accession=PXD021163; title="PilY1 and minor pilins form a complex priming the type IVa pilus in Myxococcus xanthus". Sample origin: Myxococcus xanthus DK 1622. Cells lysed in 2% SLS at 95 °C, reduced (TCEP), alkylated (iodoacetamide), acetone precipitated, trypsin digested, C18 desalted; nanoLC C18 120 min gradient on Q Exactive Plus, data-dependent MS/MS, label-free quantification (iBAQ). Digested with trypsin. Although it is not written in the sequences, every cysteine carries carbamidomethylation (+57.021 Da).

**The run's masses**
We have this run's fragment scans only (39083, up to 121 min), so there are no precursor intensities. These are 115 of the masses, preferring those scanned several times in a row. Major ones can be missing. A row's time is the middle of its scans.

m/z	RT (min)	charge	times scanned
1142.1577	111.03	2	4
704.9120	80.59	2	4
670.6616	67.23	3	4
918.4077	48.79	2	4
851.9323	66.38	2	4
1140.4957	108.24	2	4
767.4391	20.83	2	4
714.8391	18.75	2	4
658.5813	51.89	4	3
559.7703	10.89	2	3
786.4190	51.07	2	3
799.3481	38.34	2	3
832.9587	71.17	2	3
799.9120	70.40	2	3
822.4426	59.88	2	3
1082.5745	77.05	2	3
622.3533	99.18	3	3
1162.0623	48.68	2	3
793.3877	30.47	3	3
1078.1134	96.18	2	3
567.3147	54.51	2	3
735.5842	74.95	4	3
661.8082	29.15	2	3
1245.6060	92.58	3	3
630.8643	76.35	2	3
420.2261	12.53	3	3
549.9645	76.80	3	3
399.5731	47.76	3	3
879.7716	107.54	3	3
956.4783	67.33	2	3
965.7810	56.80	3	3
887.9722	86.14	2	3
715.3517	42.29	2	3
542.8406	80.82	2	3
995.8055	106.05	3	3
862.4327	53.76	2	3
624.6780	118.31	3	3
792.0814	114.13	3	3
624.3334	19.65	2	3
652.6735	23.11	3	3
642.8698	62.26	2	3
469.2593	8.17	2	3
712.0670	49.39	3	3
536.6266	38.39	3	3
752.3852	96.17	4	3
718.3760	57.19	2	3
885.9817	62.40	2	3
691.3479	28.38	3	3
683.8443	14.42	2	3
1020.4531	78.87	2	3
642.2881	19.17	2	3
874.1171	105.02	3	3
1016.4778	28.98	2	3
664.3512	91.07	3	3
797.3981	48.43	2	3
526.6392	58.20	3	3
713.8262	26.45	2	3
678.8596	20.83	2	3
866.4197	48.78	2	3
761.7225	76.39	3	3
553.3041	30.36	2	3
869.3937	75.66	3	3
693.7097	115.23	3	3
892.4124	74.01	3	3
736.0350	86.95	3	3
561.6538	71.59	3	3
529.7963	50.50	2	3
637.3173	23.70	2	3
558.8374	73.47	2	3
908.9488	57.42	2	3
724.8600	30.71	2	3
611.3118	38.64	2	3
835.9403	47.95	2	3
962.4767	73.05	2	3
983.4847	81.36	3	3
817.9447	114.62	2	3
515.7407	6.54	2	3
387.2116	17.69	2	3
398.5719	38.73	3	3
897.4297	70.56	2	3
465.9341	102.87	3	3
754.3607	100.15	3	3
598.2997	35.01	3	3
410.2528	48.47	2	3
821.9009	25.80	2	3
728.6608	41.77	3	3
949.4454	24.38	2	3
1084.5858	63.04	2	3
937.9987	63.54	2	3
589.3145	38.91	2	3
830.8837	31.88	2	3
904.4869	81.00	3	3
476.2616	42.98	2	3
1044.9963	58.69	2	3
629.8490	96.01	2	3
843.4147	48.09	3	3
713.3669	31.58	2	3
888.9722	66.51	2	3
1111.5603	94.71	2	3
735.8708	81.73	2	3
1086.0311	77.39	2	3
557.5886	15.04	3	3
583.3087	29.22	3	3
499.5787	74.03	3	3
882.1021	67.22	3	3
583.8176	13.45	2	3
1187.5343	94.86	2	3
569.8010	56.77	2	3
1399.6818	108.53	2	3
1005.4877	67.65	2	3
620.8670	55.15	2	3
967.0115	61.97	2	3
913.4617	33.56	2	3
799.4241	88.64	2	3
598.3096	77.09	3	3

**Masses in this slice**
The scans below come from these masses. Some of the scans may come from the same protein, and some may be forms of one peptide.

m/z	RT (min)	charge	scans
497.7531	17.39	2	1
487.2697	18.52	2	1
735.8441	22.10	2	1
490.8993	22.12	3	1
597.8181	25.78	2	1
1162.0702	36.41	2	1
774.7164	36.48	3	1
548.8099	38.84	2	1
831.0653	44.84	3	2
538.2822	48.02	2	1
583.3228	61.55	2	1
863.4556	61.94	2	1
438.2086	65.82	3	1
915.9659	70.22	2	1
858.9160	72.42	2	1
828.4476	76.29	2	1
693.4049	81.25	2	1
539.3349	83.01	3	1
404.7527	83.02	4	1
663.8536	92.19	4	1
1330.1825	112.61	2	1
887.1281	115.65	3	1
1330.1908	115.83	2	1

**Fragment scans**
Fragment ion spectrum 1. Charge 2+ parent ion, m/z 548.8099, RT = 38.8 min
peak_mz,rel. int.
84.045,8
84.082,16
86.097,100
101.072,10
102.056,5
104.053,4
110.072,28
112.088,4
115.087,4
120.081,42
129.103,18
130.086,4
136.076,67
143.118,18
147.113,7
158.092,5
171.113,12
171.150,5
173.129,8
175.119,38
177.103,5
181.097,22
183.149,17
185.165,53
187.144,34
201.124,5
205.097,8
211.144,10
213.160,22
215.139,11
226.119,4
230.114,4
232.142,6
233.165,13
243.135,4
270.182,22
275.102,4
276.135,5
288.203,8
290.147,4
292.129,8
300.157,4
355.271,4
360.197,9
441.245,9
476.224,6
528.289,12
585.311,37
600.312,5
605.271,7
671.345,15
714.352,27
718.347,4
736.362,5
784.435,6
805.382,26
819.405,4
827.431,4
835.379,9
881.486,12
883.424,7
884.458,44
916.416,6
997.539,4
Peak labels: 175.119 -> y1 | 232.142 -> y2 | 360.197 -> y3 | 528.289 -> y5 | 585.311 -> y6 | 714.352 -> y7 | 827.431 -> y8 | 884.458 -> y9 | 997.539 -> y10 | 213.160 -> b2 | 270.182 -> b3 | 158.092 -> y1-NH3 | 185.165 -> a2 | 143.118 -> int. LG-CO | 171.113 -> int. LG | 215.139 -> int. LE-CO | 226.119 -> int. GPA | 243.135 -> int. LE | 300.157 -> int. GLE | 84.045 -> imm(E-H2O) | 86.097 -> imm(L/I) | 101.072 -> imm(Q) | 102.056 -> imm(E) | 112.088 -> imm(R-NH3)
Peptide candidates:
  VLGLEGPAQGR (almost certain, 99%)

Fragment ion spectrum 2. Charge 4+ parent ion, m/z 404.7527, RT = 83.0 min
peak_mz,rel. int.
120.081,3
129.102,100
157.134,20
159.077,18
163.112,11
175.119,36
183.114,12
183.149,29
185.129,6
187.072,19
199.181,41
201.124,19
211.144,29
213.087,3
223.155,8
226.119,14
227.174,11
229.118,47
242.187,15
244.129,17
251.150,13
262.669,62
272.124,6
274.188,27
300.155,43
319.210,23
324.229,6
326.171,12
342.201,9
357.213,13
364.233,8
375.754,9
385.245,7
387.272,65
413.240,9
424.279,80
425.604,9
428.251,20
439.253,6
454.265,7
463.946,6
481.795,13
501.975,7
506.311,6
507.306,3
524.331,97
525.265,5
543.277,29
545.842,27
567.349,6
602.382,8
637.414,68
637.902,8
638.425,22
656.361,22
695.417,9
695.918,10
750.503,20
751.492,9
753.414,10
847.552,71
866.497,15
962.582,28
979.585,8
Peak labels: 175.119 -> y1 | 274.188 -> y2 | 387.272 -> y3 | 524.331 -> y4 | 262.669 -> y4++ | 637.414 -> y5 | 319.210 -> y5++ | 750.503 -> y6 | 375.754 -> y6++ | 847.552 -> y7 | 424.279 -> y7++ | 962.582 -> y8 | 481.795 -> y8++ | 545.842 -> y9++ | 364.233 -> y9+++ | 602.382 -> y10++ | 637.902 -> y11++ | 425.604 -> y11+++ | 695.417 -> y12++ | 463.946 -> y12+++ | 227.174 -> b2 | 342.201 -> b3 | 413.240 -> b4 | 866.497 -> b8 | 979.585 -> b9 | 507.306 -> y4-NH3 | 199.181 -> a2 | 385.245 -> a4 | 157.134 -> int. AL-CO | 159.077 -> int. DA-CO | 183.149 -> int. PL-CO | 185.129 -> int. AL | 187.072 -> int. DA | 201.124 -> int. LD-CO | 211.144 -> int. PL | 213.087 -> int. DP | 223.155 -> int. LH-CO | 229.118 -> int. LD | 242.187 -> int. LK | 244.129 -> int. KD | 251.150 -> int. LH | 300.155 -> int. LDA | 324.229 -> int. PLL | 326.171 -> int. DPL | 357.213 -> int. LKD | 428.251 -> int. DALK | 439.253 -> int. DPLL | 454.265 -> int. LKDP | 695.918 -> y12++ M+1
Peptide candidates:
  ILDALKDPLLHLVR (almost certain, 99%)

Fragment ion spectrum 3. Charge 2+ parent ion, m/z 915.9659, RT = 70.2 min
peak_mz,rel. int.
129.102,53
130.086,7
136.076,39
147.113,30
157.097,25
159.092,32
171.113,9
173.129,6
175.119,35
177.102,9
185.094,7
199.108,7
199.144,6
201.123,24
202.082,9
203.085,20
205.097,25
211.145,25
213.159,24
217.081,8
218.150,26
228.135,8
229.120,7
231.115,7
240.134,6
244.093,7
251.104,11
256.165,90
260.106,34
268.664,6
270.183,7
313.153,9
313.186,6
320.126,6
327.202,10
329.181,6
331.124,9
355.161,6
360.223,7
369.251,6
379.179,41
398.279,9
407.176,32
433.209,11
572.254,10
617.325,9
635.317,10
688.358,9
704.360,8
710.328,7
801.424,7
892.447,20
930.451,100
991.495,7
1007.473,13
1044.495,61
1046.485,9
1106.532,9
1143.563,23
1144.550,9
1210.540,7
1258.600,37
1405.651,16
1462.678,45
Peak labels: no assignments
Peptide candidates: no peptide assigned

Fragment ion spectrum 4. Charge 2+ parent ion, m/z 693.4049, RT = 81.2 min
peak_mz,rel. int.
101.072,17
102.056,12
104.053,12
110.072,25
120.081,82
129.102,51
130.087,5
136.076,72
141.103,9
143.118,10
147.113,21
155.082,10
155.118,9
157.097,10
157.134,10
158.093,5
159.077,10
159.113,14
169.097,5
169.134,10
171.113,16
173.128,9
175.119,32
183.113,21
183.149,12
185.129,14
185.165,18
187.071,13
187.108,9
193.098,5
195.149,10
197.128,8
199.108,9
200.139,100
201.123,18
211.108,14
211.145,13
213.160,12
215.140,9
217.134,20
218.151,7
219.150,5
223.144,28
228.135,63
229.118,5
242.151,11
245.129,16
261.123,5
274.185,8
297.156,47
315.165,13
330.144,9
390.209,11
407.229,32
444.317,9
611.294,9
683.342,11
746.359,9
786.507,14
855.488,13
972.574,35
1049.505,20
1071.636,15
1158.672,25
Peak labels: 147.113 -> y1 | 218.151 -> y2 | 444.317 -> y4 | 786.507 -> y8 | 972.574 -> y10 | 1071.636 -> y11 | 1158.672 -> y12 | 228.135 -> b2 | 315.165 -> b3 | 129.102 -> y1-H2O | 130.087 -> y1-NH3 | 201.123 -> y2-NH3 | 211.108 -> b2-NH3 | 297.156 -> b3-H2O | 200.139 -> a2 | 242.151 -> int. GAL | 102.056 -> imm(E)
Peptide candidates:
  NLSVGEGALTLLAK (almost certain, 99%)

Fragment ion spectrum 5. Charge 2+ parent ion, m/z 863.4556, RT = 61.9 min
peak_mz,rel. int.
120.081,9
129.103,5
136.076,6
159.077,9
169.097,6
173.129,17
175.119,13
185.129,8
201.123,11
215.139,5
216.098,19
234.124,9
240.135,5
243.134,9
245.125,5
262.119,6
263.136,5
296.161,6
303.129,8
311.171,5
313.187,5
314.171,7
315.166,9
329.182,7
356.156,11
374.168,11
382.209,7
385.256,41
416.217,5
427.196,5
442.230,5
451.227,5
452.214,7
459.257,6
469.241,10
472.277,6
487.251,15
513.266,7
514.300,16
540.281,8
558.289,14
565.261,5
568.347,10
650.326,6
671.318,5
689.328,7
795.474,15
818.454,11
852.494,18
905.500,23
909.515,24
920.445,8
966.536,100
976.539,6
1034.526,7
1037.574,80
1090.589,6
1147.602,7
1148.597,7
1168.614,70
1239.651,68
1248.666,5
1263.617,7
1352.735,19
Peak labels: 175.119 -> y1 | 385.256 -> y3 | 514.300 -> y4 | 795.474 -> y7 | 852.494 -> y8 | 909.515 -> y9 | 966.536 -> y10 | 1037.574 -> y11 | 1168.614 -> y12 | 1239.651 -> y13 | 1352.735 -> y14 | 159.077 -> b2 | 374.168 -> b4 | 487.251 -> b5 | 558.289 -> b6 | 689.328 -> b7 | 356.156 -> b4-H2O | 469.241 -> b5-H2O | 540.281 -> b6-H2O | 671.318 -> b7-H2O | 459.257 -> a5 | 169.097 -> int. PA | 185.129 -> int. LA | 215.139 -> int. LE-CO | 216.098 -> int. SQ | 243.134 -> int. LE | 296.161 -> int. ALE-H2O | 303.129 -> int. SSQ | 311.171 -> int. SQL-H2O | 313.187 -> int. QLA | 314.171 -> int. ALE | 329.182 -> int. SQL | 416.217 -> int. SSQL
Peptide candidates:
  ASSQLAMAGGGPALEPLR (almost certain, 99%)

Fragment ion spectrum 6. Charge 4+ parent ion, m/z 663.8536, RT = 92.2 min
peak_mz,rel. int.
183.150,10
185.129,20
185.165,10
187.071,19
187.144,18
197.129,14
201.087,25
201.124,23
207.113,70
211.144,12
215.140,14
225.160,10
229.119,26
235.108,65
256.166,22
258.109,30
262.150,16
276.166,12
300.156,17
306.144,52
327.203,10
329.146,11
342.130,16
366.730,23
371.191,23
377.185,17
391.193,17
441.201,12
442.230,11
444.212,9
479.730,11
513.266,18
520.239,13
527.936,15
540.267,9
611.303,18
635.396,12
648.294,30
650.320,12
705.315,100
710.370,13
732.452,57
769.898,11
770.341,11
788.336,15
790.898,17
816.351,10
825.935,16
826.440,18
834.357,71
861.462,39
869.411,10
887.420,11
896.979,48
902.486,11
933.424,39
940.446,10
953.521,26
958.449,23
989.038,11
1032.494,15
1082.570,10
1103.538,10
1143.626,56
Peak labels: 635.396 -> y5 | 732.452 -> y6 | 366.730 -> y6++ | 1143.626 -> y10 | 513.266 -> y13+++ | 825.935 -> y14++ | 861.462 -> y15++ | 896.979 -> y16++ | 953.521 -> y17++ | 989.038 -> y18++ | 235.108 -> b2 | 306.144 -> b3 | 377.185 -> b4 | 207.113 -> a2 | 256.166 -> int. AAL | 258.109 -> int. DAA | 300.156 -> int. ALD | 327.203 -> int. AALA | 371.191 -> int. LQE | 442.230 -> int. ALQE | 826.440 -> y14++ M+1
Peptide candidates:
  AYAALDAALAALQEHPNAEPPLHIR (almost certain, 99%)
Probably mixed in: EAFPEDVVAVVEGGAEESR (3+, m/z 663.99): 201.087 -> b2 | 262.150 -> y2 | 391.193 -> y3 | 520.239 -> y4 | 648.294 -> y6 | 705.315 -> y7 | 834.357 -> y8 | 887.420 -> b8 | 933.424 -> y9 | 958.449 -> b9 | 1032.494 -> y10 | 1103.538 -> y11

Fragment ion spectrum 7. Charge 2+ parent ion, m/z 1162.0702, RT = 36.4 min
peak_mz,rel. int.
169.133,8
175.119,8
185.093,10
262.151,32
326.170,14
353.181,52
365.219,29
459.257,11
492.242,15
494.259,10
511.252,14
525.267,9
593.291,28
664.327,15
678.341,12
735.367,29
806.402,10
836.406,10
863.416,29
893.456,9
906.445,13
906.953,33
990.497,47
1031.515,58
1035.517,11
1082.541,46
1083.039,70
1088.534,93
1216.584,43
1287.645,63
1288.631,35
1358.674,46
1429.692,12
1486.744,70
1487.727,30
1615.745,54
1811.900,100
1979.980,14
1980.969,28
Peak labels: 175.119 -> y1 | 262.151 -> y2 | 492.242 -> y4 | 593.291 -> y5 | 664.327 -> y6 | 735.367 -> y7 | 806.402 -> y8 | 863.416 -> y9 | 1031.515 -> y11 | 1088.534 -> y12 | 1216.584 -> y13 | 1287.645 -> y14 | 1358.674 -> y15 | 1429.692 -> y16 | 1486.744 -> y17 | 1615.745 -> y18 | 1811.900 -> y20 | 906.445 -> y20++ | 1979.980 -> y22 | 990.497 -> y22++ | 1082.541 -> y24++ | 511.252 -> b6 | 836.406 -> b9 | 1035.517 -> b12 | 185.093 -> int. SP | 326.170 -> int. PVE | 353.181 -> int. PSPA | 365.219 -> int. PAPV | 494.259 -> int. PAPVE | 525.267 -> int. PVEGAA | 906.953 -> y20++ M+1 | 1083.039 -> y24++ M+1 | 1980.969 -> y22 M+1
Peptide candidates:
  ASPSPAPVEGAAAQGPAGAAATTESR with an M+1 precursor (almost certain, 99%)

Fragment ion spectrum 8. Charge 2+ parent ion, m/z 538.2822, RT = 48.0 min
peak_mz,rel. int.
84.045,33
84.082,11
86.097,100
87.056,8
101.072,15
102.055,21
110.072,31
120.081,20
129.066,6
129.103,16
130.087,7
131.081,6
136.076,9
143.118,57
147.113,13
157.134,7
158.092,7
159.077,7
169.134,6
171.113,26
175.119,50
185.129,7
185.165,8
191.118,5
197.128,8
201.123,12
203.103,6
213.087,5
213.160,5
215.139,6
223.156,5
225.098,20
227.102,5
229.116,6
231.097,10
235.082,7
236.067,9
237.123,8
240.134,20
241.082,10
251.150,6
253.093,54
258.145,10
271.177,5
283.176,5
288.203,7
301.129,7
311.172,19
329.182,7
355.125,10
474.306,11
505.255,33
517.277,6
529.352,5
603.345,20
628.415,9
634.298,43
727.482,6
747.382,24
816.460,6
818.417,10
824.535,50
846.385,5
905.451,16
Peak labels: 175.119 -> y1 | 505.255 -> y5 | 634.298 -> y6 | 747.382 -> y7 | 818.417 -> y8 | 905.451 -> y9 | 171.113 -> b2 | 258.145 -> b3 | 329.182 -> b4 | 158.092 -> y1-NH3 | 240.134 -> b3-H2O | 311.172 -> b4-H2O | 143.118 -> a2 | 101.072 -> int. GA-CO | 129.066 -> int. GA | 131.081 -> int. SA-CO | 157.134 -> int. AI-CO | 159.077 -> int. SA | 185.129 -> int. AI | 201.123 -> int. LS | 84.045 -> imm(E-H2O) | 86.097 -> imm(L/I) | 102.055 -> imm(E)
Peptide candidates:
  GLSAIEGAMAR (almost certain, 99%)

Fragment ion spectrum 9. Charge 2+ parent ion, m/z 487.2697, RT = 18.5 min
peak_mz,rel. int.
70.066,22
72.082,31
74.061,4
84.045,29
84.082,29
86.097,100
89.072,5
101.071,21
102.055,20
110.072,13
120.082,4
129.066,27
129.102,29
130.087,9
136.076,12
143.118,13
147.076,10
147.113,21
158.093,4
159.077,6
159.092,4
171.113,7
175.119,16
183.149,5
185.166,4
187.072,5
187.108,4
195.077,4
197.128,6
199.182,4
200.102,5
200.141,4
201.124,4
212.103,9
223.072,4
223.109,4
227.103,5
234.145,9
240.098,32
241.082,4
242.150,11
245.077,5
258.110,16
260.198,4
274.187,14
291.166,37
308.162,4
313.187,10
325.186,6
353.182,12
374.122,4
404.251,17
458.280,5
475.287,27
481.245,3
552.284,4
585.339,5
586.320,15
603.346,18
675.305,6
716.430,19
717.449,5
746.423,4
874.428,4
Peak labels: 147.113 -> y1 | 234.145 -> y2 | 291.166 -> y3 | 404.251 -> y4 | 475.287 -> y5 | 603.346 -> y6 | 716.430 -> y7 | 258.110 -> b2 | 129.102 -> y1-H2O | 130.087 -> y1-NH3 | 585.339 -> y6-H2O | 586.320 -> y6-NH3 | 240.098 -> b2-H2O | 241.082 -> b2-NH3 | 353.182 -> b3-H2O | 481.245 -> b4-H2O | 102.055 -> a1 | 143.118 -> int. IG-CO | 171.113 -> int. IG | 200.102 -> int. QA | 242.150 -> int. QI | 313.187 -> int. IQA | 84.045 -> imm(E-H2O) | 84.082 -> imm(K-NH3) | 86.097 -> imm(L/I) | 101.071 -> imm(Q)
Peptide candidates:
  EQIQAIGSK (almost certain, 99%)

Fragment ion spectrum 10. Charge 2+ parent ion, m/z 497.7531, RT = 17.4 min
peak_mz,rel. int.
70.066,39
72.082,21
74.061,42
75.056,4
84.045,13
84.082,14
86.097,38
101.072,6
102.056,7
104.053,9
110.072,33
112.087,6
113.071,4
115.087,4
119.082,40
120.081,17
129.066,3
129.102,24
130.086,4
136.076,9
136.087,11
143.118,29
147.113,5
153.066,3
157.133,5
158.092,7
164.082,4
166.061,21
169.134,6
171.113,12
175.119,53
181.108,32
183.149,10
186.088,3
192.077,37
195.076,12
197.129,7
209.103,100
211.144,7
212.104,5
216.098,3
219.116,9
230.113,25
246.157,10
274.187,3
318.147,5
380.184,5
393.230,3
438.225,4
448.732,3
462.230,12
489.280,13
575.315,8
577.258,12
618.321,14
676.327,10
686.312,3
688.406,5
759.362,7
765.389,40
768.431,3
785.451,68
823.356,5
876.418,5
Peak labels: 175.119 -> y1 | 274.187 -> y2 | 489.280 -> y4 | 618.321 -> y5 | 765.389 -> y6 | 230.113 -> b2 | 158.092 -> y1-NH3 | 876.418 -> y7-NH3 | 438.225 -> y7-H2O++ | 212.104 -> b2-H2O | 74.061 -> a1 | 72.082 -> imm(V) | 84.045 -> imm(E-H2O) | 101.072 -> imm(Q) | 102.056 -> imm(E) | 112.087 -> imm(R-NH3) | 120.081 -> imm(F)
Peptide candidates:
  TQFESQVR (almost certain, 99%)

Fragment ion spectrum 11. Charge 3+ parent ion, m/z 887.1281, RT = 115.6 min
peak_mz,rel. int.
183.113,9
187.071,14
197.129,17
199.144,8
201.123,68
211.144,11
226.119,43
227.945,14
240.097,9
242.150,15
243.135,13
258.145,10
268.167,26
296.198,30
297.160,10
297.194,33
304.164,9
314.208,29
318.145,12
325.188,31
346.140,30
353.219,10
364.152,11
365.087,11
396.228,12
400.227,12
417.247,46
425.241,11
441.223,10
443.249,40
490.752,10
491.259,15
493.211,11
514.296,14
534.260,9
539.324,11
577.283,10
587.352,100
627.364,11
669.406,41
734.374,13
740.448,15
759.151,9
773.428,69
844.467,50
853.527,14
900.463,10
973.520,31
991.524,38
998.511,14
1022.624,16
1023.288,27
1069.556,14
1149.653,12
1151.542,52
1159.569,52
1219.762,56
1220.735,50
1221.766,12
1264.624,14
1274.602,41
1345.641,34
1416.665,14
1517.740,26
Peak labels: 304.164 -> y2 | 417.247 -> y3 | 587.352 -> y5 | 773.428 -> y6 | 844.467 -> y7 | 973.520 -> y8 | 1159.569 -> y10 | 1274.602 -> y11 | 1345.641 -> y12 | 1416.665 -> y13 | 1517.740 -> y14 | 201.123 -> b2 | 314.208 -> b3 | 443.249 -> b4 | 627.364 -> b6 | 400.227 -> y3-NH3 | 183.113 -> b2-H2O | 296.198 -> b3-H2O | 425.241 -> b4-H2O | 187.071 -> int. AD | 197.129 -> int. PV | 199.144 -> int. VV | 242.150 -> int. IAG | 243.135 -> int. LE | 318.145 -> int. GYP
Peptide candidates:
  SLLEIAGYPVVTAADGEEAWGILER (almost certain, 99%)

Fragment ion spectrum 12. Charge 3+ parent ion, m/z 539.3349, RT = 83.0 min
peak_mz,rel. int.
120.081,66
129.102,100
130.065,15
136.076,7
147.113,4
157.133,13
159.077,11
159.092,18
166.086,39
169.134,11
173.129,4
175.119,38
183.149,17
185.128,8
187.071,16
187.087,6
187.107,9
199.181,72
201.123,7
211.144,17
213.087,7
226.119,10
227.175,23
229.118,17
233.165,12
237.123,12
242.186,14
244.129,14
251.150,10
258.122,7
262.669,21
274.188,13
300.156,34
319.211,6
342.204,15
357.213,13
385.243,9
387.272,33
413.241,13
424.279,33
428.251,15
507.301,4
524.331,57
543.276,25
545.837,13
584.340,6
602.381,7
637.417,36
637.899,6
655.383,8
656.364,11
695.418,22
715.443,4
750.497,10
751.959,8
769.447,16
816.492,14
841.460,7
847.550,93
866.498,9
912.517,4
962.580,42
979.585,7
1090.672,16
The same neutral mass as scan 2, at another charge and at about the same time. Shared peaks include that scan's y6, y7, y7++, y8, y9++, y10++, y11++ and y12++.
Peak labels: 175.119 -> y1 | 274.188 -> y2 | 387.272 -> y3 | 524.331 -> y4 | 262.669 -> y4++ | 637.417 -> y5 | 319.211 -> y5++ | 750.497 -> y6 | 847.550 -> y7 | 424.279 -> y7++ | 962.580 -> y8 | 1090.672 -> y9 | 545.837 -> y9++ | 602.381 -> y10++ | 637.899 -> y11++ | 695.418 -> y12++ | 751.959 -> y13++ | 227.175 -> b2 | 342.204 -> b3 | 413.241 -> b4 | 769.447 -> b7 | 866.498 -> b8 | 979.585 -> b9 | 507.301 -> y4-NH3 | 199.181 -> a2 | 385.243 -> a4 | 157.133 -> int. AL-CO | 159.077 -> int. DA-CO | 183.149 -> int. PL-CO | 185.128 -> int. AL | 187.071 -> int. DA | 201.123 -> int. LD-CO | 211.144 -> int. PL | 213.087 -> int. DP | 229.118 -> int. LD | 242.186 -> int. LK | 244.129 -> int. KD | 251.150 -> int. LH | 300.156 -> int. LDA | 357.213 -> int. LKD | 428.251 -> int. DALK
Peptide candidates:
  ILDALKDPLLHLVR (almost certain, 99%)

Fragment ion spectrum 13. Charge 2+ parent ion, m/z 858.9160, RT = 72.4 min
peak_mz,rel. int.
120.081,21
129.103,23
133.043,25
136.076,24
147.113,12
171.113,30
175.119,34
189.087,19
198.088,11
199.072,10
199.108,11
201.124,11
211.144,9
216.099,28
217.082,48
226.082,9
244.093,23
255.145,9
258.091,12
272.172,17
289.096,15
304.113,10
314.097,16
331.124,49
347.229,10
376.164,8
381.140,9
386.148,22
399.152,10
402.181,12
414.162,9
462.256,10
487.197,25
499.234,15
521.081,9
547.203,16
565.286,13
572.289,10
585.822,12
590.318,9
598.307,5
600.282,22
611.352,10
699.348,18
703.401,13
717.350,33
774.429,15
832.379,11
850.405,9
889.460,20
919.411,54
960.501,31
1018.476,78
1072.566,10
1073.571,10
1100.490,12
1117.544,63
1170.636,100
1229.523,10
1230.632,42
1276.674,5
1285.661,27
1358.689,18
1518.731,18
Peak labels: 175.119 -> y1 | 272.172 -> y2 | 717.350 -> y5 | 832.379 -> y6 | 919.411 -> y7 | 1018.476 -> y8 | 1117.544 -> y9 | 1230.632 -> y10 | 1358.689 -> y11 | 1518.731 -> y12 | 199.108 -> b2 | 487.197 -> b4 | 600.282 -> b5 | 699.348 -> b6 | 255.145 -> y2-NH3 | 171.113 -> a2 | 572.289 -> a5 | 850.405 -> precursor-NH3++ | 386.148 -> int. PCQ | 402.181 -> int. CQL | 499.234 -> int. PCQL | 133.043 -> imm(C(cam))
Peptide candidates:
  TPCQLVVSDWQMPR (almost certain, 99%)

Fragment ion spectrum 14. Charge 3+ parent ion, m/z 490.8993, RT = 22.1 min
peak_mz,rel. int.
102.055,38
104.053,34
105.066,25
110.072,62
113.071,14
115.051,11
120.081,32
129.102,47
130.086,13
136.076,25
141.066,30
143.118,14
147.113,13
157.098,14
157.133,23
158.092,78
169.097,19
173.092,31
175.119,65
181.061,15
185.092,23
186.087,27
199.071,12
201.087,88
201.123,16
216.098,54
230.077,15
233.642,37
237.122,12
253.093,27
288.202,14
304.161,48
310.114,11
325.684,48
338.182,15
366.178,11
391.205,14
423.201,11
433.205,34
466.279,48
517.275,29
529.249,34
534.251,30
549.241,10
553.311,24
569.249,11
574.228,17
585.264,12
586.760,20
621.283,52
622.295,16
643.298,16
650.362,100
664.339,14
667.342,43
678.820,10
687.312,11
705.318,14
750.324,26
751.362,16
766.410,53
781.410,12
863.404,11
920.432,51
Peak labels: 175.119 -> y1 | 304.161 -> y2 | 433.205 -> y3 | 534.251 -> y4 | 621.283 -> y5 | 750.324 -> y6 | 863.404 -> y7 | 920.432 -> y8 | 529.249 -> y9++ | 586.760 -> y10++ | 643.298 -> y11++ | 678.820 -> y12++ | 186.087 -> b2 | 423.201 -> y7-H2O++ | 158.092 -> a2 | 310.114 -> int. DHG | 366.178 -> int. IDH | 102.055 -> imm(E) | 110.072 -> imm(H)
Peptide candidates:
  NAIDHGLESTEER (almost certain, 99%)

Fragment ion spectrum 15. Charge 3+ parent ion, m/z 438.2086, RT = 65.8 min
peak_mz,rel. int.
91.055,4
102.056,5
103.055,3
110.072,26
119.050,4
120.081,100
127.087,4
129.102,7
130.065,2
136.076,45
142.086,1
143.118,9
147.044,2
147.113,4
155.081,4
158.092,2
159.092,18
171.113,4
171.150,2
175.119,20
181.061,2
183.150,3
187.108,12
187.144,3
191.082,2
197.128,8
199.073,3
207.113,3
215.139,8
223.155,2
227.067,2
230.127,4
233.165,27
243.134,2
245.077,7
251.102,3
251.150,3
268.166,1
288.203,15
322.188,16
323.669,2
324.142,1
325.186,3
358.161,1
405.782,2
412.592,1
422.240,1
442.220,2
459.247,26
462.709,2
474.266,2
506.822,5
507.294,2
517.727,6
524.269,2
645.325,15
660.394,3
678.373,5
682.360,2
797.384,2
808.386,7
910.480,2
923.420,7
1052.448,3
Peak labels: 175.119 -> y1 | 322.188 -> y2 | 459.247 -> y3 | 230.127 -> y3++ | 645.325 -> y4 | 808.386 -> y5 | 923.420 -> y6 | 158.092 -> y1-NH3 | 442.220 -> y3-NH3 | 517.727 -> y7-H2O++ | 233.165 -> a2 | 215.139 -> int. IE-CO | 227.067 -> int. ED-H2O | 243.134 -> int. IE | 245.077 -> int. ED | 358.161 -> int. IED | 102.056 -> imm(E) | 110.072 -> imm(H) | 120.081 -> imm(F) | 136.076 -> imm(Y) | 159.092 -> imm(W)
Peptide candidates:
  FIEDYWHFR (almost certain, 99%)

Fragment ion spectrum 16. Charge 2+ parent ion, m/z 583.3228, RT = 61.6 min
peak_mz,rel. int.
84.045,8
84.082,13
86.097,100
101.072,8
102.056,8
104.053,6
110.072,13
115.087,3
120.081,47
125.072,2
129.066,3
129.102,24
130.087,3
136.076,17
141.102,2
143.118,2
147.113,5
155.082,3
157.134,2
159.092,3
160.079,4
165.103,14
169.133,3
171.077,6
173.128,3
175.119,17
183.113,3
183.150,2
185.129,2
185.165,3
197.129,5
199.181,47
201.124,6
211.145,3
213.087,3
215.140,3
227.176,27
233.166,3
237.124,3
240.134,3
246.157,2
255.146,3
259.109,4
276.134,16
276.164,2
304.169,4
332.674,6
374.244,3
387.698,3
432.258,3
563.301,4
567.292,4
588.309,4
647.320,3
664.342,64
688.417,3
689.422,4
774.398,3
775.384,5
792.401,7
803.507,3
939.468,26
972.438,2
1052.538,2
Peak labels: 175.119 -> y1 | 276.164 -> y2 | 567.292 -> y5 | 664.342 -> y6 | 332.674 -> y6++ | 792.401 -> y7 | 939.468 -> y8 | 227.176 -> b2 | 374.244 -> b3 | 647.320 -> y6-NH3 | 387.698 -> y7-H2O++ | 199.181 -> a2 | 155.082 -> int. PG | 276.134 -> int. FQ | 84.045 -> imm(Q-NH3) | 86.097 -> imm(L/I) | 101.072 -> imm(Q) | 120.081 -> imm(F)
Peptide candidates:
  LIFQPGFSTR (almost certain, 99%)

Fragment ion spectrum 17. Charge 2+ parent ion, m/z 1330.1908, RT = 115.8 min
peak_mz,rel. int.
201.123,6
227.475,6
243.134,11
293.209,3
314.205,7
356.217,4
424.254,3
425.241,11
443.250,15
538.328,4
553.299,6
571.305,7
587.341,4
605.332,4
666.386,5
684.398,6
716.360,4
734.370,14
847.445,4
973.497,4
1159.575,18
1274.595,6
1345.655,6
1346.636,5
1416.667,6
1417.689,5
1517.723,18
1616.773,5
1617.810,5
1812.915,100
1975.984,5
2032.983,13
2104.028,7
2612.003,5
Same neutral mass as scan 11, in a different charge state and at about the same time. Recurring here: scan 11's b4, y5, y8, y10, y11, y12, y13 and y14.
Peak labels: 587.341 -> y5 | 973.497 -> y8 | 1159.575 -> y10 | 1274.595 -> y11 | 1345.655 -> y12 | 1416.667 -> y13 | 1517.723 -> y14 | 1616.773 -> y15 | 1812.915 -> y17 | 1975.984 -> y18 | 2032.983 -> y19 | 2104.028 -> y20 | 201.123 -> b2 | 314.205 -> b3 | 443.250 -> b4 | 684.398 -> b7 | 847.445 -> b8 | 425.241 -> b4-H2O | 538.328 -> b5-H2O | 666.386 -> b7-H2O | 243.134 -> int. LE | 356.217 -> int. LLE
Peptide candidates:
  SLLEIAGYPVVTAADGEEAWGILER (almost certain, 99%)

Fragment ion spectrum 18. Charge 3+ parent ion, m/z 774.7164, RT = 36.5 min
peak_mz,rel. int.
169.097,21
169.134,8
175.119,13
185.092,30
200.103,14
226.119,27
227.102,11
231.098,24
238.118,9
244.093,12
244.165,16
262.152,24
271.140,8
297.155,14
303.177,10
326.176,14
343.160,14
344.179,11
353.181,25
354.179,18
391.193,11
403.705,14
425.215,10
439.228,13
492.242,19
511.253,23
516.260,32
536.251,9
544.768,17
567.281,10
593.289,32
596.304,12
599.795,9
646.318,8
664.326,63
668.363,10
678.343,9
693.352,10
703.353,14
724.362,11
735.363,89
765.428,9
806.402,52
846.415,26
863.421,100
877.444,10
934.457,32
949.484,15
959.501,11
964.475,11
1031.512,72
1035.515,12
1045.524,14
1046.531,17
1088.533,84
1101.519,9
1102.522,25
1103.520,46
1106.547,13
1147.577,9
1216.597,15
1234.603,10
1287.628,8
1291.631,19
Peak labels: 175.119 -> y1 | 262.152 -> y2 | 391.193 -> y3 | 492.242 -> y4 | 593.289 -> y5 | 664.326 -> y6 | 735.363 -> y7 | 806.402 -> y8 | 403.705 -> y8++ | 863.421 -> y9 | 934.457 -> y10 | 1031.512 -> y11 | 516.260 -> y11++ | 1088.533 -> y12 | 544.768 -> y12++ | 1216.597 -> y13 | 1287.628 -> y14 | 343.160 -> b4 | 511.253 -> b6 | 964.475 -> b11 | 1035.515 -> b12 | 1106.547 -> b13 | 1234.603 -> b14 | 1291.631 -> b15 | 646.318 -> y6-H2O | 536.251 -> y12-NH3++ | 599.795 -> y13-H2O++ | 238.118 -> b3-H2O | 169.097 -> int. PA | 185.092 -> int. SP | 200.103 -> int. AQ | 226.119 -> int. GPA | 231.098 -> int. TE | 271.140 -> int. AAQ | 297.155 -> int. PAGA | 353.181 -> int. PSPA | 354.179 -> int. AQGP | 439.228 -> int. PAGAAA
Peptide candidates:
  ASPSPAPVEGAAAQGPAGAAATTESR (almost certain, 99%)

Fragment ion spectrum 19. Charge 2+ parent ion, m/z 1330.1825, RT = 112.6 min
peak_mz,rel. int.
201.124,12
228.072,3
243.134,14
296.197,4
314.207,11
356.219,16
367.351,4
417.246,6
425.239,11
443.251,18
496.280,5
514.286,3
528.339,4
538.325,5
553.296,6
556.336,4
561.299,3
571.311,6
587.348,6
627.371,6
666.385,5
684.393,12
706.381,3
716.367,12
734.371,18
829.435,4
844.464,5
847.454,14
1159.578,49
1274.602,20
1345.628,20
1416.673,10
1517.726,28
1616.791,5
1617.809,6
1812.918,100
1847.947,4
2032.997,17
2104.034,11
The same neutral mass as scan 11, in a different charge state, but 3 min earlier. The peaks in common include scan 11's y3, y5, y7, y10, y11, y12, y13 and y14.
Peak labels: 417.246 -> y3 | 587.348 -> y5 | 844.464 -> y7 | 1159.578 -> y10 | 1274.602 -> y11 | 1345.628 -> y12 | 1416.673 -> y13 | 1517.726 -> y14 | 1616.791 -> y15 | 1812.918 -> y17 | 2032.997 -> y19 | 2104.034 -> y20 | 201.124 -> b2 | 314.207 -> b3 | 443.251 -> b4 | 556.336 -> b5 | 627.371 -> b6 | 684.393 -> b7 | 847.454 -> b8 | 296.197 -> b3-H2O | 425.239 -> b4-H2O | 538.325 -> b5-H2O | 666.385 -> b7-H2O | 528.339 -> a5 | 243.134 -> int. LE | 356.219 -> int. LLE
Peptide candidates:
  SLLEIAGYPVVTAADGEEAWGILER (almost certain, 99%)

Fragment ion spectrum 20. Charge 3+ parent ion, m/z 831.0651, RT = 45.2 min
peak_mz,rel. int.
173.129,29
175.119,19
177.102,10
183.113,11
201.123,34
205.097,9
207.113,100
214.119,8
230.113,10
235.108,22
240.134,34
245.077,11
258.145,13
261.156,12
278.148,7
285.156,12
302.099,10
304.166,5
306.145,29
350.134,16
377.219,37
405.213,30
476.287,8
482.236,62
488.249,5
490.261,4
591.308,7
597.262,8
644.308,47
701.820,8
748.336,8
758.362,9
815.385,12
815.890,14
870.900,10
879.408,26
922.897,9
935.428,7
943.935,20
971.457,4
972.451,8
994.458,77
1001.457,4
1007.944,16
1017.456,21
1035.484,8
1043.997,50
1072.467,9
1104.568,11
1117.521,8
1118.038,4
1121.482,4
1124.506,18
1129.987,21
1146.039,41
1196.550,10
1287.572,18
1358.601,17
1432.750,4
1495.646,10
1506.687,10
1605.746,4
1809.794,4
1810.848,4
Peak labels: 175.119 -> y1 | 482.236 -> y4 | 597.262 -> y5 | 1017.456 -> y9 | 644.308 -> y11++ | 701.820 -> y12++ | 758.362 -> y13++ | 815.385 -> y14++ | 879.408 -> y15++ | 943.935 -> y16++ | 994.458 -> y17++ | 1043.997 -> y18++ | 1117.521 -> y19++ | 1146.039 -> y20++ | 201.123 -> b2 | 258.145 -> b3 | 405.213 -> b4 | 870.900 -> y15-NH3++ | 935.428 -> y16-NH3++ | 1035.484 -> y18-NH3++ | 183.113 -> b2-H2O | 240.134 -> b3-H2O | 173.129 -> a2 | 377.219 -> a4 | 177.102 -> int. GF-CO | 205.097 -> int. GF | 245.077 -> int. ED | 302.099 -> int. EDG | 304.166 -> int. GFV | 306.145 -> int. TGF | 815.890 -> y14++ M+1
Peptide candidates:
  VTGFVTEQNLDNRPPPEDGSYR (almost certain, 99%)
Probably mixed in: SFDEGLADYHAYGSTCQTTQGGK (3+, m/z 831.69): 235.108 -> b2 | 261.156 -> y3 | 350.134 -> b3 | 490.261 -> y5 | 591.308 -> y6 | 1124.506 -> y11 | 1287.572 -> y12 | 1358.601 -> y13

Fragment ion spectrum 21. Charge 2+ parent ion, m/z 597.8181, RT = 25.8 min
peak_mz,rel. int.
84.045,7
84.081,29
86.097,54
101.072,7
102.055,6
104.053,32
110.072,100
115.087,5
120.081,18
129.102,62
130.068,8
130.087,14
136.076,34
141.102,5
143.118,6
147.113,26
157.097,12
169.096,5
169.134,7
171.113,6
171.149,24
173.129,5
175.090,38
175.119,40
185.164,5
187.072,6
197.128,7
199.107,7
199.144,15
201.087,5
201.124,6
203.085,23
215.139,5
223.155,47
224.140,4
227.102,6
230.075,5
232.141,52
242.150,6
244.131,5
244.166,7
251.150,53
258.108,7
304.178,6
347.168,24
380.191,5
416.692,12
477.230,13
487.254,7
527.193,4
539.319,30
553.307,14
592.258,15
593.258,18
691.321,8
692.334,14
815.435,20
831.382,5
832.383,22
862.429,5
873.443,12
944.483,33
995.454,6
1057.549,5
Peak labels: 175.119 -> y1 | 232.141 -> y2 | 347.168 -> y3 | 873.443 -> y9 | 944.483 -> y10 | 251.150 -> b2 | 304.178 -> b3-H2O | 223.155 -> a2 | 242.150 -> int. LAG | 86.097 -> imm(L/I) | 110.072 -> imm(H)
Peptide candidates:
  HLAGAAVLDDGR (almost certain, 99%)

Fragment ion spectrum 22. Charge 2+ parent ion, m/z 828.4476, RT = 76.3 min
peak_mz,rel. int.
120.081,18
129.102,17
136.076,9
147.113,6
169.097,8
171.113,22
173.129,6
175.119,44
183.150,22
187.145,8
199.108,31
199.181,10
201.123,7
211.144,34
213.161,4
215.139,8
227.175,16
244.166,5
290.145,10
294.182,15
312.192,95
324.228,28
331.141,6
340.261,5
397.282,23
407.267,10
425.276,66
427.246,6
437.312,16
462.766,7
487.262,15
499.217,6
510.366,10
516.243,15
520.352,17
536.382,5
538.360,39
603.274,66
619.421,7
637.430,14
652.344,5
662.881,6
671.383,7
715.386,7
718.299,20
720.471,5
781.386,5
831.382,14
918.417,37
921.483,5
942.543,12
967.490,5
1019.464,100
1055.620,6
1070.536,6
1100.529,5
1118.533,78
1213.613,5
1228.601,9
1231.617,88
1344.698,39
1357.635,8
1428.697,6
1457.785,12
Peak labels: 175.119 -> y1 | 290.145 -> y2 | 516.243 -> y4 | 603.274 -> y5 | 718.299 -> y6 | 831.382 -> y7 | 918.417 -> y8 | 1019.464 -> y9 | 1118.533 -> y10 | 1231.617 -> y11 | 1344.698 -> y12 | 1457.785 -> y13 | 199.108 -> b2 | 312.192 -> b3 | 425.276 -> b4 | 538.360 -> b5 | 637.430 -> b6 | 499.217 -> y4-NH3 | 1100.529 -> y10-H2O | 1213.613 -> y11-H2O | 294.182 -> b3-H2O | 407.267 -> b4-H2O | 520.352 -> b5-H2O | 619.421 -> b6-H2O | 720.471 -> b7-H2O | 171.113 -> a2 | 397.282 -> a4 | 510.366 -> a5 | 173.129 -> int. VT-CO | 183.150 -> int. PI-CO | 199.181 -> int. II-CO | 201.123 -> int. VT | 211.144 -> int. PI | 213.161 -> int. LV | 227.175 -> int. II | 324.228 -> int. PII | 340.261 -> int. IIL | 437.312 -> int. PIIL | 536.382 -> int. PIILV
Peptide candidates:
  TPIILVTSLDSPEDR (almost certain, 99%)

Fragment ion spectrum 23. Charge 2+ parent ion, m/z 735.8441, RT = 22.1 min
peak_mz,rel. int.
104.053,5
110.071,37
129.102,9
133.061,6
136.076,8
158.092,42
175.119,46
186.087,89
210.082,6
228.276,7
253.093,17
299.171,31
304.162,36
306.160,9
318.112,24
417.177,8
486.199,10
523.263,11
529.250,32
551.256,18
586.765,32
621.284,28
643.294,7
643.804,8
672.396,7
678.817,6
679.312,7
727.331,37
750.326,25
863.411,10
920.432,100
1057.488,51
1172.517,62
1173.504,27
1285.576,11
Same neutral mass as scan 14, at another charge and at about the same time. Shared peaks include scan 14's y2, y5, y6, y7, y8, y9++, y10++ and y12++.
Peak labels: 175.119 -> y1 | 304.162 -> y2 | 621.284 -> y5 | 750.326 -> y6 | 863.411 -> y7 | 920.432 -> y8 | 1057.488 -> y9 | 529.250 -> y9++ | 1172.517 -> y10 | 586.765 -> y10++ | 678.817 -> y12++ | 186.087 -> b2 | 299.171 -> b3 | 551.256 -> b5 | 158.092 -> a2 | 523.263 -> a5 | 727.331 -> precursor-NH3++ | 253.093 -> int. DH | 110.071 -> imm(H)
Peptide candidates:
  NAIDHGLESTEER (almost certain, 99%)

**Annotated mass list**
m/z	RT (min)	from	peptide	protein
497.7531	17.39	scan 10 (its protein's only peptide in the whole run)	TQFESQVR	divIVA (rests on one peptide)
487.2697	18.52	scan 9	EQIQAIGSK	cheA4
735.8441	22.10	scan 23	NAIDHGLESTEER	cheA4
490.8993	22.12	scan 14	NAIDHGLESTEER	cheA4
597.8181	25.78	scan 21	HLAGAAVLDDGR	cheA4
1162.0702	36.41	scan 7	ASPSPAPVEGAAAQGPAGAAATTESR with an M+1 precursor	cheA4
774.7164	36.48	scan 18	ASPSPAPVEGAAAQGPAGAAATTESR	cheA4
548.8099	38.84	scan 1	VLGLEGPAQGR	cheA4
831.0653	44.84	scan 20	VTGFVTEQNLDNRPPPEDGSYR	lspA
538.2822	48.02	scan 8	GLSAIEGAMAR	cheA4
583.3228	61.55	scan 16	LIFQPGFSTR	cheA4
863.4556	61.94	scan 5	ASSQLAMAGGGPALEPLR	cheA4
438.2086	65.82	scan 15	FIEDYWHFR	lspA
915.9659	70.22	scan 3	unknown	-
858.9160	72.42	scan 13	TPCQLVVSDWQMPR	cheA4
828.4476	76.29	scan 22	TPIILVTSLDSPEDR	cheA4
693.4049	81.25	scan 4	NLSVGEGALTLLAK	Replication-associated recombination protein A (Q1D8G6)
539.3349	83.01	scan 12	ILDALKDPLLHLVR	cheA4
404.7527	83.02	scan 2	ILDALKDPLLHLVR	cheA4
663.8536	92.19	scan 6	AYAALDAALAALQEHPNAEPPLHIR	Replication-associated recombination protein A (Q1D8G6)
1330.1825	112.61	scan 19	SLLEIAGYPVVTAADGEEAWGILER	cheA4
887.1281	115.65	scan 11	SLLEIAGYPVVTAADGEEAWGILER	cheA4
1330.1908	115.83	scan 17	SLLEIAGYPVVTAADGEEAWGILER	cheA4

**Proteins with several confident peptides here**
- Scans 1, 2, 5, 7, 8, 9, 11, 12, 13, 14, 16, 17, 18, 19, 21, 22 and 23: 12 peptides of histidine kinase (cheA4, Q1D8X0). These scans cover residues 19-38, 96-106, 250-275, 330-347, 430-456, 520-529, 688-699, 744-782 and 801-815 of its 848 residues.
- Scans 4 and 6: 2 peptides of Replication-associated recombination protein A (MXAN_2846, Q1D8G6). These scans cover residues 194-207 and 349-373 of its 444 residues.
- Scans 15 and 20: 2 peptides of Lipoprotein signal peptidase (lspA, Q1DFD1). These scans cover residues 43-64 and 71-79 of its 198 residues.